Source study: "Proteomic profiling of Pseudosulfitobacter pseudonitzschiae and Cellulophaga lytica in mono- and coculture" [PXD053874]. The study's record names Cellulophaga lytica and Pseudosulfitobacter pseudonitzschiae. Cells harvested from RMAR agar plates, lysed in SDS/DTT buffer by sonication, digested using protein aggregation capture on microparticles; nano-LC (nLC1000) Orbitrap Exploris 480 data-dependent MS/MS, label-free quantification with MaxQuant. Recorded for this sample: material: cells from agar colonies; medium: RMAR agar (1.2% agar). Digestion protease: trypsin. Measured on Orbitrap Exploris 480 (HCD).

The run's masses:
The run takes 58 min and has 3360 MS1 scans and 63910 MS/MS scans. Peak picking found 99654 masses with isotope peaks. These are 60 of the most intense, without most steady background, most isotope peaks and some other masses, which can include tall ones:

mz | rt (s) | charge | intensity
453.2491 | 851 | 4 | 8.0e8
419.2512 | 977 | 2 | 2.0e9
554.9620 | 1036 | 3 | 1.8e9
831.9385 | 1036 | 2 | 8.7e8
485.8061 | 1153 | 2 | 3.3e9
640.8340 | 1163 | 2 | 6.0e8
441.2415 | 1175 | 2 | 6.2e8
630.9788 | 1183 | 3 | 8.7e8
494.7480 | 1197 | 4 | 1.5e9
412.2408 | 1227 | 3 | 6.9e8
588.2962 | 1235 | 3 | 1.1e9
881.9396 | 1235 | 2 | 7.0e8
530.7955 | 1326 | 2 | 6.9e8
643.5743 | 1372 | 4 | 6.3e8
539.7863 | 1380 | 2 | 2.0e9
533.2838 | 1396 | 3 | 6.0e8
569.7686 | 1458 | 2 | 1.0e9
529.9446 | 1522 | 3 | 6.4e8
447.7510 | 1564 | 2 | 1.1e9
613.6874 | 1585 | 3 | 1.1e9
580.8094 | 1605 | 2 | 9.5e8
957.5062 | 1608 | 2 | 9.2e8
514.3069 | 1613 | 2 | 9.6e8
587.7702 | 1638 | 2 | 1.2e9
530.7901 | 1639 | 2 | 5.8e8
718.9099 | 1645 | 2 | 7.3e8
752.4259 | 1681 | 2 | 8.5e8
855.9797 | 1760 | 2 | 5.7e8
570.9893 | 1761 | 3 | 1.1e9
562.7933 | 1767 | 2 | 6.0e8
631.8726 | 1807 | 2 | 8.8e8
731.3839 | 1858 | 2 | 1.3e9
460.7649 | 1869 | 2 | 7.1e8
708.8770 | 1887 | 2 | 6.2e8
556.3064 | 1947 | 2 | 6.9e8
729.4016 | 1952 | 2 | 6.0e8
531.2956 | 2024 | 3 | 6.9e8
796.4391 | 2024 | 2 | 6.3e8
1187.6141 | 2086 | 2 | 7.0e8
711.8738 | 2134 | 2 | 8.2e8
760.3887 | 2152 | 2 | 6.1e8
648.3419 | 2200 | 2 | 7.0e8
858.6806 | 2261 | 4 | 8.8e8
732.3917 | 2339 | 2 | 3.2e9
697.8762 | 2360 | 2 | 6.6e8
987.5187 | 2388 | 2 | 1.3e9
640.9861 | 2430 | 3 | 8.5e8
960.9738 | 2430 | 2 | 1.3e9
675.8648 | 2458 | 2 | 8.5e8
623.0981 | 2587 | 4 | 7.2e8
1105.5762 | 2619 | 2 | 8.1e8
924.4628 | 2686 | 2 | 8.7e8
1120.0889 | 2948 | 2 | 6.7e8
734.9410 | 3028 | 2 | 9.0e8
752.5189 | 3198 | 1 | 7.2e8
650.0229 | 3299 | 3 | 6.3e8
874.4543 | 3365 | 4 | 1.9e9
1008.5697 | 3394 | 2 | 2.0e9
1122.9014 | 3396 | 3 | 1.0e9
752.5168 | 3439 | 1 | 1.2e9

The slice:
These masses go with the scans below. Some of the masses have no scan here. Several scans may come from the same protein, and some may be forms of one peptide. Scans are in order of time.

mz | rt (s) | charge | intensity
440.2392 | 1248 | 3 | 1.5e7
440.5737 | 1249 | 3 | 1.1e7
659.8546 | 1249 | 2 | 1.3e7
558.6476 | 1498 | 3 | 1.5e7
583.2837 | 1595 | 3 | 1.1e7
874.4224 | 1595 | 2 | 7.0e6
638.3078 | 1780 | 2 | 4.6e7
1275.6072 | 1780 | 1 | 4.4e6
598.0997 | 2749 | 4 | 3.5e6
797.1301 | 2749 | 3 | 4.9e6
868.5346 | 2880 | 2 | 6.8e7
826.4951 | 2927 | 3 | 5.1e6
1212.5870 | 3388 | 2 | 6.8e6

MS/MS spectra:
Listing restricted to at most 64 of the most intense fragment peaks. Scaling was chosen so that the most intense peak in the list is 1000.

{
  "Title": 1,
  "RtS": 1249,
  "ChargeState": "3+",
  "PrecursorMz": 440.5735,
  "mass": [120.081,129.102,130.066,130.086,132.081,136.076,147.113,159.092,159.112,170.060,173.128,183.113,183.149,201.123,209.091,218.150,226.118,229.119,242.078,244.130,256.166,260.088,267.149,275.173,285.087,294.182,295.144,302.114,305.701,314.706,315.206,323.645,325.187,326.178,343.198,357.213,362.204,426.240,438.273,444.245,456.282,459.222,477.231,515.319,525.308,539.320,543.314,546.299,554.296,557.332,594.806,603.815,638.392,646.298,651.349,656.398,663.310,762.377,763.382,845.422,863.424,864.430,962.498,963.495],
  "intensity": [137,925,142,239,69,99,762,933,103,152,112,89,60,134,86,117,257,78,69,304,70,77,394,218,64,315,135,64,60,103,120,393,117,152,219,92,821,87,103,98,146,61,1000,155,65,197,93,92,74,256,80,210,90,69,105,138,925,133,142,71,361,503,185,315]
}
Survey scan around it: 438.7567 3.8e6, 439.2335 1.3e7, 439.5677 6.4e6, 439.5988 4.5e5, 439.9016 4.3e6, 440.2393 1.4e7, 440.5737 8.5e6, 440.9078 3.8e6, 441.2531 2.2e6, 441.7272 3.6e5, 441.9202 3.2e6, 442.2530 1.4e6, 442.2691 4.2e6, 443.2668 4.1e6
Peak labels:
y1 +K 147.113
y2 +A 218.150
y3 +G 275.173
y4 +S 362.204
y5 +D 477.231
y6 +W 663.310
y7 +V 762.377
y8 +T 863.424
y9 +V 962.498
b2 +ID 229.119
b3 +K 357.213
b4 +V 456.282
b5 +T 557.332
b6 +V 656.398
y1-H2O 129.102
y1-NH3 130.086
y5-H2O 459.222
y6-NH3^2+ 323.645
y8-H2O 845.422
b4-H2O 438.273
b5-H2O 539.320
b6-H2O 638.392
a2 201.123
int. DSG-H2O 242.078
int. DK 244.130
int. DSG 260.088
int. WD 302.114
int. DKV 343.198
int. DKVT 444.245
W immonium 159.092
y7 isotope 763.382
y8 isotope 864.430
y9 isotope 963.495
Candidate sequences:
1. IDKVTVWDSGAK selected as M+1 (confident)

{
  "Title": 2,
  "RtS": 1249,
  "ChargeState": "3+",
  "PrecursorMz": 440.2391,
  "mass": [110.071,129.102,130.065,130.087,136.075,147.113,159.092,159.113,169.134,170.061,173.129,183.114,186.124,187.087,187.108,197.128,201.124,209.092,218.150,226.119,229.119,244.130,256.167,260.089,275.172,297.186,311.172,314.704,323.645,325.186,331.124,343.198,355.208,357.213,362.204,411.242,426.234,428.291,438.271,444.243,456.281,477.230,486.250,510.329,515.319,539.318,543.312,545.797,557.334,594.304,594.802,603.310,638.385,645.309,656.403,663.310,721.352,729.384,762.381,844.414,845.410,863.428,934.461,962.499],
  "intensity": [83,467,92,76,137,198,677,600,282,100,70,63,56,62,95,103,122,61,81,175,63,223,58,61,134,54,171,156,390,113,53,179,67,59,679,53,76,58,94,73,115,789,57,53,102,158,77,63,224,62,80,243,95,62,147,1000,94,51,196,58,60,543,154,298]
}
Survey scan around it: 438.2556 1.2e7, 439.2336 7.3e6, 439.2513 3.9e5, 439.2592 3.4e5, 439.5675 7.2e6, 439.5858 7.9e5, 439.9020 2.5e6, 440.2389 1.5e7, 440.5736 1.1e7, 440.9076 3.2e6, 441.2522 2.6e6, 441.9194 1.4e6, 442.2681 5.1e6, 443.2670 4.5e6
Peak labels:
y1 +K 147.113
y2 +A 218.150
y3 +G 275.172
y4 +S 362.204
y5 +D 477.230
y6 +W 663.310
y7 +V 762.381
y8 +T 863.428
y9 +V 962.499
y10^2+ +K 545.797
y11^2+ +D 603.310
b2 +ID 229.119
b3 +K 357.213
b4 +V 456.281
b5 +T 557.334
b6 +V 656.403
y1-H2O 129.102
y1-NH3 130.087
y6-NH3^2+ 323.645
y8-H2O 845.410
y11-H2O^2+ 594.304
y11-NH3^2+ 594.802
b4-H2O 438.271
b5-H2O 539.318
b6-H2O 638.385
a2 201.124
int. DK 244.130
int. DSG 260.089
int. DSGA 331.124
int. DKV 343.198
int. DKVT 444.243
W immonium 159.092
Candidate sequences:
1. IDKVTVWDSGAK (confident)

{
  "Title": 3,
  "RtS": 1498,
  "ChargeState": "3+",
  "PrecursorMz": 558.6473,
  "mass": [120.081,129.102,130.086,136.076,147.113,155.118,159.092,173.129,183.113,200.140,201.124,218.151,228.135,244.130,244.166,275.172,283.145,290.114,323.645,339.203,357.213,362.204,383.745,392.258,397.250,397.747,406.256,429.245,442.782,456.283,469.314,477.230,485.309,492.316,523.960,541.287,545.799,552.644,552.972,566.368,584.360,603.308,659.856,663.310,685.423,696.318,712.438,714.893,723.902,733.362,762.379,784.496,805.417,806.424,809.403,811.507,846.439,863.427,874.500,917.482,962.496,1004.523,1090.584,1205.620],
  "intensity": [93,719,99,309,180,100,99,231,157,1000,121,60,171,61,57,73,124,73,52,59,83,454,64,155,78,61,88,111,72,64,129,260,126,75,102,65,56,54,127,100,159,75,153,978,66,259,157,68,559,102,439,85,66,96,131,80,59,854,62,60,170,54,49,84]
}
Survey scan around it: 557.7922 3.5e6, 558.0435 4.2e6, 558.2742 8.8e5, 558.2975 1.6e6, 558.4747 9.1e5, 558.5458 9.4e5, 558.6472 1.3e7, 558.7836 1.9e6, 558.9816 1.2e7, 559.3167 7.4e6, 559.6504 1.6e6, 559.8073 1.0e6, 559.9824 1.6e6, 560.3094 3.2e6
Compared with scan 2, this peptide measures about 355.22 Da heavier. The peaks in common include that scan's y4, y5, y6, y7, y8, y9, y10^2+ and y11^2+. Shifted by that mass: that scan's b3 to 712.438 (b6 here), b4 to 811.507 (b7 here).
Peak labels:
y1 +K 147.113
y2 +A 218.151
y3 +G 275.172
y4 +S 362.204
y5 +D 477.230
y6 +W 663.310
y7 +V 762.379
y8 +T 863.427
y9 +V 962.496
y10 +K 1090.584
y10^2+ 545.799
y11 +D 1205.620
y11^2+ 603.308
y12^2+ +I 659.856
y13^2+ +K 723.902
b2 +NI 228.135
b4 +KI 469.314
b6 +DK 712.438
b7 +V 811.507
b7^2+ 406.256
y1-H2O 129.102
y1-NH3 130.086
y2-NH3 201.124
y6-NH3^2+ 323.645
y13-H2O^2+ 714.893
b3-NH3 339.203
b7-H2O^2+ 397.250
b7-NH3^2+ 397.747
a2 200.140
p-H2O^3+ 552.644
p-NH3^3+ 552.972
int. DK 244.130
int. KID 357.213
int. IDKV 456.283
int. KIDK 485.309
W immonium 159.092
Candidate sequences:
1. NIKIDKVTVWDSGAK (confident)

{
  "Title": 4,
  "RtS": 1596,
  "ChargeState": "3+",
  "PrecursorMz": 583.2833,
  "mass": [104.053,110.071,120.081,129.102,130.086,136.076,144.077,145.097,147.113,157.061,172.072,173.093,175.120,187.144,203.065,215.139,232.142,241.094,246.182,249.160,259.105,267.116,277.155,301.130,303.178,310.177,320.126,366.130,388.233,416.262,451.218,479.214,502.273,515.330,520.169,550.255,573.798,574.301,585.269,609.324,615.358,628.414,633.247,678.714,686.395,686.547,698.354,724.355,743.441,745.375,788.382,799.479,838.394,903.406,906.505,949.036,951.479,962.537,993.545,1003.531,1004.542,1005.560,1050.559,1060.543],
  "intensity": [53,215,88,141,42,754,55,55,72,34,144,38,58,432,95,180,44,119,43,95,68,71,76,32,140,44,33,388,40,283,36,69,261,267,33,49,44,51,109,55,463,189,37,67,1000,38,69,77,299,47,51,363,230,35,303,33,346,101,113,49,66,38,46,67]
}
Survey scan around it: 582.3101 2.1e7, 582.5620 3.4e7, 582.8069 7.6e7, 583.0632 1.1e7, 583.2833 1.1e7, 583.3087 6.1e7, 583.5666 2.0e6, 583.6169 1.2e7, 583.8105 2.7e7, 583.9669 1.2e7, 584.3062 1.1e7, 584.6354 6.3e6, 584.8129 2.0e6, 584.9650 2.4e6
Peak labels:
y1 +K 147.113
y2 +Y 310.177
y5 +SGM 585.269
y6 +I 698.354
y15^2+ 788.382
b2 +TA 173.093
b10 903.406
y1-H2O 129.102
y1-NH3 130.086
a2 145.097
M immonium 104.053
F immonium 120.081
Y immonium 136.076
Candidate sequences:
1. TADGKGSTANFISGMYK (probable)

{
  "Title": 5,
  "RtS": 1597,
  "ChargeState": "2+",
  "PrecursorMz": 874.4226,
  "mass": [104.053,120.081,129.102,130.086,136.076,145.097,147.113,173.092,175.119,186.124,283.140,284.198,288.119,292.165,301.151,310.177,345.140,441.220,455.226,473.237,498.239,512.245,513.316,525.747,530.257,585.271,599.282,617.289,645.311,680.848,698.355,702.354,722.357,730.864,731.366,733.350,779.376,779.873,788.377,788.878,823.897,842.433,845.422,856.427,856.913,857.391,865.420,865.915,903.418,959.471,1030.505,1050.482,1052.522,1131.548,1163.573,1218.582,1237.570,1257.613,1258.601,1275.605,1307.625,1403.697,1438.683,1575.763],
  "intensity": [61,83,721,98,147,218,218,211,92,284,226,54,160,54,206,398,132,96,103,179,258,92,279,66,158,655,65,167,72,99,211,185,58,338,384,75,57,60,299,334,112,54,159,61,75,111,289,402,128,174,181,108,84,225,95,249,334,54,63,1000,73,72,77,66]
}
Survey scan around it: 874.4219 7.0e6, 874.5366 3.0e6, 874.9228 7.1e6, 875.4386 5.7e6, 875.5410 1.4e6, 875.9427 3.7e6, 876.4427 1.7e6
Same neutral mass as scan 4, at another charge and at about the same time. The peaks in common include scan 4's b2, b10, y1, y2, y5, y6 and y15^2+.
Peak labels:
y1 +K 147.113
y2 +Y 310.177
y3 +M 441.220
y4 +G 498.239
y5 +S 585.271
y6 +I 698.355
y7 +F 845.422
y8 +N 959.471
y9 +A 1030.505
y10 +T 1131.548
y11 +S 1218.582
y12 +G 1275.605
y13 +K 1403.697
y13^2+ 702.354
y14^2+ +G 730.864
y15 +D 1575.763
y15^2+ 788.377
y16^2+ +A 823.897
b2 +TA 173.092
b3 +D 288.119
b4 +G 345.140
b5 +K 473.237
b6 +G 530.257
b7 +S 617.289
b10 +TAN 903.418
b11 +F 1050.482
b11^2+ 525.747
b12 +I 1163.573
b14 +SG 1307.625
y1-H2O 129.102
y1-NH3 130.086
y2-H2O 292.165
y14-NH3^2+ 722.357
y15-H2O^2+ 779.376
b5-H2O 455.226
b6-H2O 512.245
b7-H2O 599.282
b14-H2O^2+ 645.311
a2 145.097
p-H2O^2+ 865.420
p-NH3^2+ 865.915
int. GK 186.124
int. DGK 301.151
M immonium 104.053
F immonium 120.081
Y immonium 136.076
y14^2+ isotope 731.366
y15-H2O^2+ isotope 779.873
y15^2+ isotope 788.878
Candidate sequences:
1. TADGKGSTANFISGMYK (confident)

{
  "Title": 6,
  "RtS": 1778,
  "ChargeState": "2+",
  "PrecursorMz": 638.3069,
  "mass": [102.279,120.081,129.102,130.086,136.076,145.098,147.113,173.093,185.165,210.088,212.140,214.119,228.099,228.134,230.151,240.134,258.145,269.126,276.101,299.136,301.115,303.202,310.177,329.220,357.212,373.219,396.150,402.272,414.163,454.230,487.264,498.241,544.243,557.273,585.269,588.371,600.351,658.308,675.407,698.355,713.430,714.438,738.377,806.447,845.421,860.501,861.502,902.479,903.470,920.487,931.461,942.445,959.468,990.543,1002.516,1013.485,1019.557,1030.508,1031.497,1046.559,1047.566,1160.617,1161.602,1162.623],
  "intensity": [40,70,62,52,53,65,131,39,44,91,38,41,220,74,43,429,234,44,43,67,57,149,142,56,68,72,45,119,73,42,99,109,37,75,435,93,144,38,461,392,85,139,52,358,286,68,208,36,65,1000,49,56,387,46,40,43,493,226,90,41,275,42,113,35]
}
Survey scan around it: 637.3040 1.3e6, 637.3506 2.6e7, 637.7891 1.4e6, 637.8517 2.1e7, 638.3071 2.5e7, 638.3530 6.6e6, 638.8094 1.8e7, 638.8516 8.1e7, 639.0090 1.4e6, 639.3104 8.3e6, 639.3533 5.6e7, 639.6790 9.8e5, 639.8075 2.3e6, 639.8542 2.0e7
Against scan 4, this peptide measures about 472.23 Da lighter. Shared peaks include scan 4's y1, y2, y5 and y6.
Peak labels:
y1 +K 147.113
y2 +Y 310.177
y4 +GM 498.241
y5 +S 585.269
y6 +I 698.355
y7 +F 845.421
y8 +N 959.468
y9 +A 1030.508
y1-H2O 129.102
y1-NH3 130.086
y8-NH3 942.445
y9-NH3 1013.485
y10-H2O^2+ 557.273
b3-H2O 228.099
b4-H2O 299.136
b5-NH3 414.163
int. SGM 276.101
F immonium 120.081
Y immonium 136.076
Candidate sequences:
1. GSTANFISGMYK (confident)
Further peaks fit a co-eluting peptide: GSIVNMSSVVGVK/2 at m/z 638.85, with b3 258.145, y3 303.202, b4 357.212, y4 402.272, y6 588.371, y7 675.407, y8 806.447, y9 920.487, y10 1019.557

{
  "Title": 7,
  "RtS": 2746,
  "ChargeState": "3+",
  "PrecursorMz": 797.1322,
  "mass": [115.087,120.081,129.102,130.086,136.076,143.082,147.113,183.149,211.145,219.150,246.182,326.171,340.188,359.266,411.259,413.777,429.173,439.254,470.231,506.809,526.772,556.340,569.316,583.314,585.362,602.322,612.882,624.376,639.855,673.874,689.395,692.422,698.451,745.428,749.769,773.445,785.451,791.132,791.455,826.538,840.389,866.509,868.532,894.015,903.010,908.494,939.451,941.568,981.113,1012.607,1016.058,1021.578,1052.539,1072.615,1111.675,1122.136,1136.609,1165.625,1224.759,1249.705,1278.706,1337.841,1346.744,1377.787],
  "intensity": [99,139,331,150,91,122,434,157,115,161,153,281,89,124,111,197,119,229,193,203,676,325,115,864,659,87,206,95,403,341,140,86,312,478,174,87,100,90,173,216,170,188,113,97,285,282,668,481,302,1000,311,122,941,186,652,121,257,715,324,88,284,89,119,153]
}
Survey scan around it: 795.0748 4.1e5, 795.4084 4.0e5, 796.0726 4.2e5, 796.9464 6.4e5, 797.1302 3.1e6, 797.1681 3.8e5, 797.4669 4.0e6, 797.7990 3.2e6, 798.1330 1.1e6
Peak labels:
y1 +K 147.113
y2 +V 246.182
y3 +L 359.266
y5 +PE 585.362
y6 +L 698.451
y7 +K 826.538
y7^2+ 413.777
y8 +D 941.568
y9 +A 1012.607
y9^2+ 506.809
y10 +V 1111.675
y10^2+ 556.340
y11 +L 1224.759
y11^2+ 612.882
y12 +L 1337.841
y16^2+ 868.532
y18^2+ +PK 981.113
y21^3+ +GDN 749.769
y22^3+ +A 773.445
b2 +AA 143.082
b5 +GDN 429.173
b9 840.389
b10 +V 939.451
b10^2+ 470.231
b11 +L 1052.539
b11^2+ 526.772
b12 +L 1165.625
b12^2+ 583.314
b13 +L 1278.706
b13^2+ 639.855
b14 +V 1377.787
b14^2+ 689.395
b18^2+ 903.010
b20^2+ +PE 1016.058
b21^2+ +L 1072.615
b22^2+ +V 1122.136
y1-H2O 129.102
y1-NH3 130.086
b18-H2O^2+ 894.015
a2 115.087
p-H2O^3+ 791.132
p-NH3^3+ 791.455
int. LP-CO 183.149
int. LP 211.145
int. LPE 340.188
int. PELV 439.254
int. PKDAVL 624.376
Candidate sequences:
1. AAGDNPKDAVLLLVADKLPELVK (confident)
Further peaks fit a co-eluting peptide: VFPLDIYPM[Oxidation]QLLK/2 at m/z 796.94, with y6 745.428, y7 908.494, y8 1021.578, y9 1136.609, y11 1346.744

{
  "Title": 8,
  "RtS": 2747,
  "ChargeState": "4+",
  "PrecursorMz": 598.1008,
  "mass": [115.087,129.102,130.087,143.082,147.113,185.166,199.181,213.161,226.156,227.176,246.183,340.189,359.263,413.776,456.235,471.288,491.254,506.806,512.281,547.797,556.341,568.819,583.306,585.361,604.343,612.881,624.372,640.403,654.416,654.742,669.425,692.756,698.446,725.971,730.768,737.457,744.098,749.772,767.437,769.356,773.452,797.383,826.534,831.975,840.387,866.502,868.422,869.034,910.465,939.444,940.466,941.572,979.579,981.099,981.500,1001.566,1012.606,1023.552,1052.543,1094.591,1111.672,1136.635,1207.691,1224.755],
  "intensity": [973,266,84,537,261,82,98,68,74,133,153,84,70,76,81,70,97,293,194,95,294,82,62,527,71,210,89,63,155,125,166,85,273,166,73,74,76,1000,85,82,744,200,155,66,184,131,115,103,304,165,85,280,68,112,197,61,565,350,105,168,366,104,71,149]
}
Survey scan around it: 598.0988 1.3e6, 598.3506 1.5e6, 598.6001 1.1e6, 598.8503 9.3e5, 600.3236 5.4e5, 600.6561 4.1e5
The same neutral mass as scan 7, at another charge and at about the same time. Recurring here: scan 7's y9^2+, y10, y10^2+, y11, y11^2+, y18^2+, y21^3+ and y22^3+.
Peak labels:
y1 +K 147.113
y2 +V 246.183
y3 +L 359.263
y5 +PE 585.361
y6 +L 698.446
y7 +K 826.534
y7^2+ 413.776
y8 +D 941.572
y8^2+ 471.288
y9 +A 1012.606
y9^2+ 506.806
y10 +V 1111.672
y10^2+ 556.341
y11 +L 1224.755
y11^2+ 612.881
y12^2+ +L 669.425
y13^2+ +L 725.971
y18^2+ 981.099
y18^3+ 654.416
y20^3+ +DN 730.768
y21^3+ +G 749.772
y22^3+ +A 773.452
b2 +AA 143.082
b8 769.356
b9 +A 840.387
b10 +V 939.444
b11 +L 1052.543
b12^2+ +L 583.306
y1-H2O 129.102
y1-NH3 130.087
a2 115.087
int. VL-CO 185.166
int. LL-CO 199.181
int. VL 213.161
int. PK 226.156
int. LL 227.176
int. LPE 340.189
int. PKDAVL 624.372
Candidate sequences:
1. AAGDNPKDAVLLLVADKLPELVK (confident)

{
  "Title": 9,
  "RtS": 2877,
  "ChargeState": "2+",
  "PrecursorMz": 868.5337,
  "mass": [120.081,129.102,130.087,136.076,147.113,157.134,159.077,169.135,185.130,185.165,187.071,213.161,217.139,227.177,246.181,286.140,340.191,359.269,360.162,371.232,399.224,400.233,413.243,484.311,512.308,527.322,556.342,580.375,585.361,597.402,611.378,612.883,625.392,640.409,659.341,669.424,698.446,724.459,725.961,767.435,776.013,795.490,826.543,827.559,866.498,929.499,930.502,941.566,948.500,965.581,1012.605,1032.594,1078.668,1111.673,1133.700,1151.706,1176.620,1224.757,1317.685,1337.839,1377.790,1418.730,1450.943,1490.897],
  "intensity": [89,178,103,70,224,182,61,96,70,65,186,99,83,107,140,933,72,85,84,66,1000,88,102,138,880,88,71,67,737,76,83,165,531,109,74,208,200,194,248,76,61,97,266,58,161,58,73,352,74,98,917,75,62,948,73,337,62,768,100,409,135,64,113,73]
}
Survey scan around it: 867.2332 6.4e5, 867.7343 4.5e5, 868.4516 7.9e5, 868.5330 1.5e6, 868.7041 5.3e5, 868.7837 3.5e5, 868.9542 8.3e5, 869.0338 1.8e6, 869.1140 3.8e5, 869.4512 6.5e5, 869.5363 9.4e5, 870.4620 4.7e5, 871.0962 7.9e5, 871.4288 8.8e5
Relative to scan 8, this peptide measures about 653.32 Da lighter. Recurring here: scan 8's y8, y9, y10, y10^2+, y11, y11^2+, y12^2+ and y13^2+. Shifted by that mass: scan 8's b9 to 187.071 (b2 here), b11 to 399.224 (b4 here).
Peak labels:
y1 +K 147.113
y2 +V 246.181
y3 +L 359.269
y5 +PE 585.361
y6 +L 698.446
y7 +K 826.543
y8 +D 941.566
y9 +A 1012.605
y10 +V 1111.673
y10^2+ 556.342
y11 +L 1224.757
y11^2+ 612.883
y12 +L 1337.839
y12^2+ 669.424
y13^2+ +L 725.961
b2 +DA 187.071
b3 +V 286.140
b4 +L 399.224
b5 +L 512.308
b6 +L 625.392
b7 +V 724.459
b8 +A 795.490
b11 +DKL 1151.706
b13 +PE 1377.790
b14 +L 1490.897
y1-H2O 129.102
y1-NH3 130.087
b11-H2O 1133.700
a2 159.077
a5 484.311
a6 597.402
int. VL-CO 185.165
int. VL 213.161
int. LL 227.177
Candidate sequences:
1. DAVLLLVADKLPELVK (confident)

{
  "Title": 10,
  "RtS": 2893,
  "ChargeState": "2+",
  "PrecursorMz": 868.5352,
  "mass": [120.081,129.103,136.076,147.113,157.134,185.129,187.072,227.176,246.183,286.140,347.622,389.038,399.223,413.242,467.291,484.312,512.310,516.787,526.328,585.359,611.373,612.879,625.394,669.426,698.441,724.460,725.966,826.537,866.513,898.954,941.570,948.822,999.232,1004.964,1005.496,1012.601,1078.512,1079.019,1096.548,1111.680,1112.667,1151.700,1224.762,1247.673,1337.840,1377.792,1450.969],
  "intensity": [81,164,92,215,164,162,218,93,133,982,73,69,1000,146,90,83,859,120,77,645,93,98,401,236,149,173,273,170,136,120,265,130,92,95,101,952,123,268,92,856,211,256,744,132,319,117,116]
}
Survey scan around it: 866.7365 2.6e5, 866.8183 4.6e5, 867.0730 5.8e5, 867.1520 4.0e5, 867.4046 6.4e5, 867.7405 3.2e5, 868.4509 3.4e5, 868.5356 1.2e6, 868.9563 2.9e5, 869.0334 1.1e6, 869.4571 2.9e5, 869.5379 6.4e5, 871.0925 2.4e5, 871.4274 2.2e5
The same precursor as scan 9 and at about the same time. Recurring here: scan 9's y8, y9, y10, y11, y11^2+, y12, y12^2+ and y13^2+.
Peak labels:
y1 +K 147.113
y2 +V 246.183
y5 +PEL 585.359
y6 +L 698.441
y7 +K 826.537
y8 +D 941.570
y9 +A 1012.601
y10 +V 1111.680
y11 +L 1224.762
y11^2+ 612.879
y12 +L 1337.840
y12^2+ 669.426
y13^2+ +L 725.966
b2 +DA 187.072
b3 +V 286.140
b4 +L 399.223
b5 +L 512.310
b6 +L 625.394
b7 +V 724.460
b11 1151.700
b13 +PE 1377.792
y1-H2O 129.103
a5 484.312
int. LL 227.176
Candidate sequences:
1. DAVLLLVADKLPELVK (confident)

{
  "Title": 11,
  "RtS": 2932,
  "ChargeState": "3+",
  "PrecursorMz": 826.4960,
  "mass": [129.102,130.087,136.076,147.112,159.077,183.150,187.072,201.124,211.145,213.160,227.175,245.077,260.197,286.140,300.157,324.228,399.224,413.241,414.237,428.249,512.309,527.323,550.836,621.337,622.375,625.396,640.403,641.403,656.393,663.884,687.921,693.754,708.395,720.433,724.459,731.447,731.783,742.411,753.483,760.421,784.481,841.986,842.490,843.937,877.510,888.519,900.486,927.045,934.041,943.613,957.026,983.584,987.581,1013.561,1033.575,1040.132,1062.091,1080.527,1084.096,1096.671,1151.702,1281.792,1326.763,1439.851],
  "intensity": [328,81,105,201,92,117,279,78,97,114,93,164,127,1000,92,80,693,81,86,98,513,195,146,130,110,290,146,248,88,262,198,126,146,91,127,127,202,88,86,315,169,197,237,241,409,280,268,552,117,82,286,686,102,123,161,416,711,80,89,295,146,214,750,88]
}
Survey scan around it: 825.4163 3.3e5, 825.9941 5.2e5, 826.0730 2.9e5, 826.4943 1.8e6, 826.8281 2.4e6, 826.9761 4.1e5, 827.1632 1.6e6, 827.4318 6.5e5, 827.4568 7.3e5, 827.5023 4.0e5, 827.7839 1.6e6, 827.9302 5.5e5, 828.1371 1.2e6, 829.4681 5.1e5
Compared with scan 10, the neutral mass is about 741.41 Da heavier. Shared peaks include that scan's b2, b3, b4, b5, b6, b7, b11 and y1. Moved by the same mass, divided by the ion's charge: scan 10's y2 to 987.581 (y9 here), y5 to 1326.763 (y12 here), y6 to 1439.851 (y13 here), y11^2+ to 983.584 (y18^2+ here), y12^2+ to 1040.132 (y19^2+ here).
Peak labels:
y1 +K 147.112
y2 +I 260.197
y7 760.421
y8 +K 888.519
y9 +V 987.581
y10^2+ +L 550.836
y12 +PE 1326.763
y12^2+ 663.884
y13 +L 1439.851
y13^2+ 720.433
y14^2+ +K 784.481
y15^2+ +D 841.986
y16^2+ +A 877.510
y17^2+ +V 927.045
y18^2+ +L 983.584
y19^2+ +L 1040.132
y20^2+ +L 1096.671
y20^3+ 731.447
b2 +DA 187.072
b3 +V 286.140
b4 +L 399.224
b5 +L 512.309
b6 +L 625.396
b7 +V 724.459
b11 1151.702
y1-H2O 129.102
y1-NH3 130.087
y7-H2O 742.411
a2 159.077
int. LP-CO 183.150
int. LP 211.145
int. VL 213.160
int. LL 227.175
int. VADK 414.237
int. ADKL 428.249
y20^3+ isotope 731.783
y15^2+ isotope 842.490
Candidate sequences:
1. DAVLLLVADKLPELVKTQAEAIK (confident)

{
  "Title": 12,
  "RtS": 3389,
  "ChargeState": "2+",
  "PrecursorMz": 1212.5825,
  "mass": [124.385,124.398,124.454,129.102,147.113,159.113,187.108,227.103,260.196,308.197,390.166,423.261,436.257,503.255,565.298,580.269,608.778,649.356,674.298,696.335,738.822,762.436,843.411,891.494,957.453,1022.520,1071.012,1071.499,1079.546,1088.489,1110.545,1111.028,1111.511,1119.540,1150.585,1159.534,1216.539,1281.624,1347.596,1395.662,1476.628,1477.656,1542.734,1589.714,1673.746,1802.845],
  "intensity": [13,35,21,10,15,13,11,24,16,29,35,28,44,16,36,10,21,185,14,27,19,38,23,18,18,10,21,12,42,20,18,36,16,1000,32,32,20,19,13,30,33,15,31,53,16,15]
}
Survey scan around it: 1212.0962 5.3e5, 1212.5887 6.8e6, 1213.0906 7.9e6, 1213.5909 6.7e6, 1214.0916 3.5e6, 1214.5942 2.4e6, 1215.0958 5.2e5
Peak labels:
y1 +K 147.113
y2 +L 260.196
y3 +Y 423.261
y5 +PE 649.356
y6 +L 762.436
y7 +Q[Deamidated] 891.494
y8 +M 1022.520
y9 +G 1079.546
y10 +A 1150.585
y11 +M 1281.624
y12 +N 1395.662
y13 +F 1542.734
y18^2+ 1071.012
y19^2+ +P 1119.540
b2 +SV 187.108
y1-H2O 129.102
y19-H2O^2+ 1110.545
y19-NH3^2+ 1111.028
a2 159.113
int. PE 227.103
int. PPL 308.197
int. PEY 390.166
int. PPLQ 436.257
int. PPLQE 565.298
int. PPLQEM 696.335
Candidate sequences:
1. SVPPLQEMFNMAGMQ[Deamidated]LPEYLK (probable)

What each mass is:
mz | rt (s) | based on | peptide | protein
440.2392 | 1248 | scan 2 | IDKVTVWDSGAK | Band 7 protein (F0REQ7)
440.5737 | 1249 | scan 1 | IDKVTVWDSGAK selected as M+1 | Band 7 protein (F0REQ7)
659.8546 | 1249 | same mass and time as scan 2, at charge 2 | IDKVTVWDSGAK | Band 7 protein (F0REQ7)
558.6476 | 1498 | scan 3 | NIKIDKVTVWDSGAK | Band 7 protein (F0REQ7)
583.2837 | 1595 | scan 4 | TADGKGSTANFISGMYK | Band 7 protein (F0REQ7)
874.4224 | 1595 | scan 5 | TADGKGSTANFISGMYK | Band 7 protein (F0REQ7)
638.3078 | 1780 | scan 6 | GSTANFISGMYK | Band 7 protein (F0REQ7)
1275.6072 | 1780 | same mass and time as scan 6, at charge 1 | GSTANFISGMYK | Band 7 protein (F0REQ7)
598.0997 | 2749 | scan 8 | AAGDNPKDAVLLLVADKLPELVK | Band 7 protein (F0REQ7)
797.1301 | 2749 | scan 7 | AAGDNPKDAVLLLVADKLPELVK | Band 7 protein (F0REQ7)
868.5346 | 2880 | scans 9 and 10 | DAVLLLVADKLPELVK | Band 7 protein (F0REQ7)
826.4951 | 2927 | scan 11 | DAVLLLVADKLPELVKTQAEAIK | Band 7 protein (F0REQ7)
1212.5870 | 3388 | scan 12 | SVPPLQEMFNMAGMQ[Deamidated]LPEYLK | Band 7 protein (F0REQ7)

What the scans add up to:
- Scans 1, 2, 3, 4, 5, 6, 7, 8, 9, 10, 11 and 12: 8 peptides of Band 7 protein (Celly_1033, F0REQ7). These scans cover residues 371-453 of its 473 residues.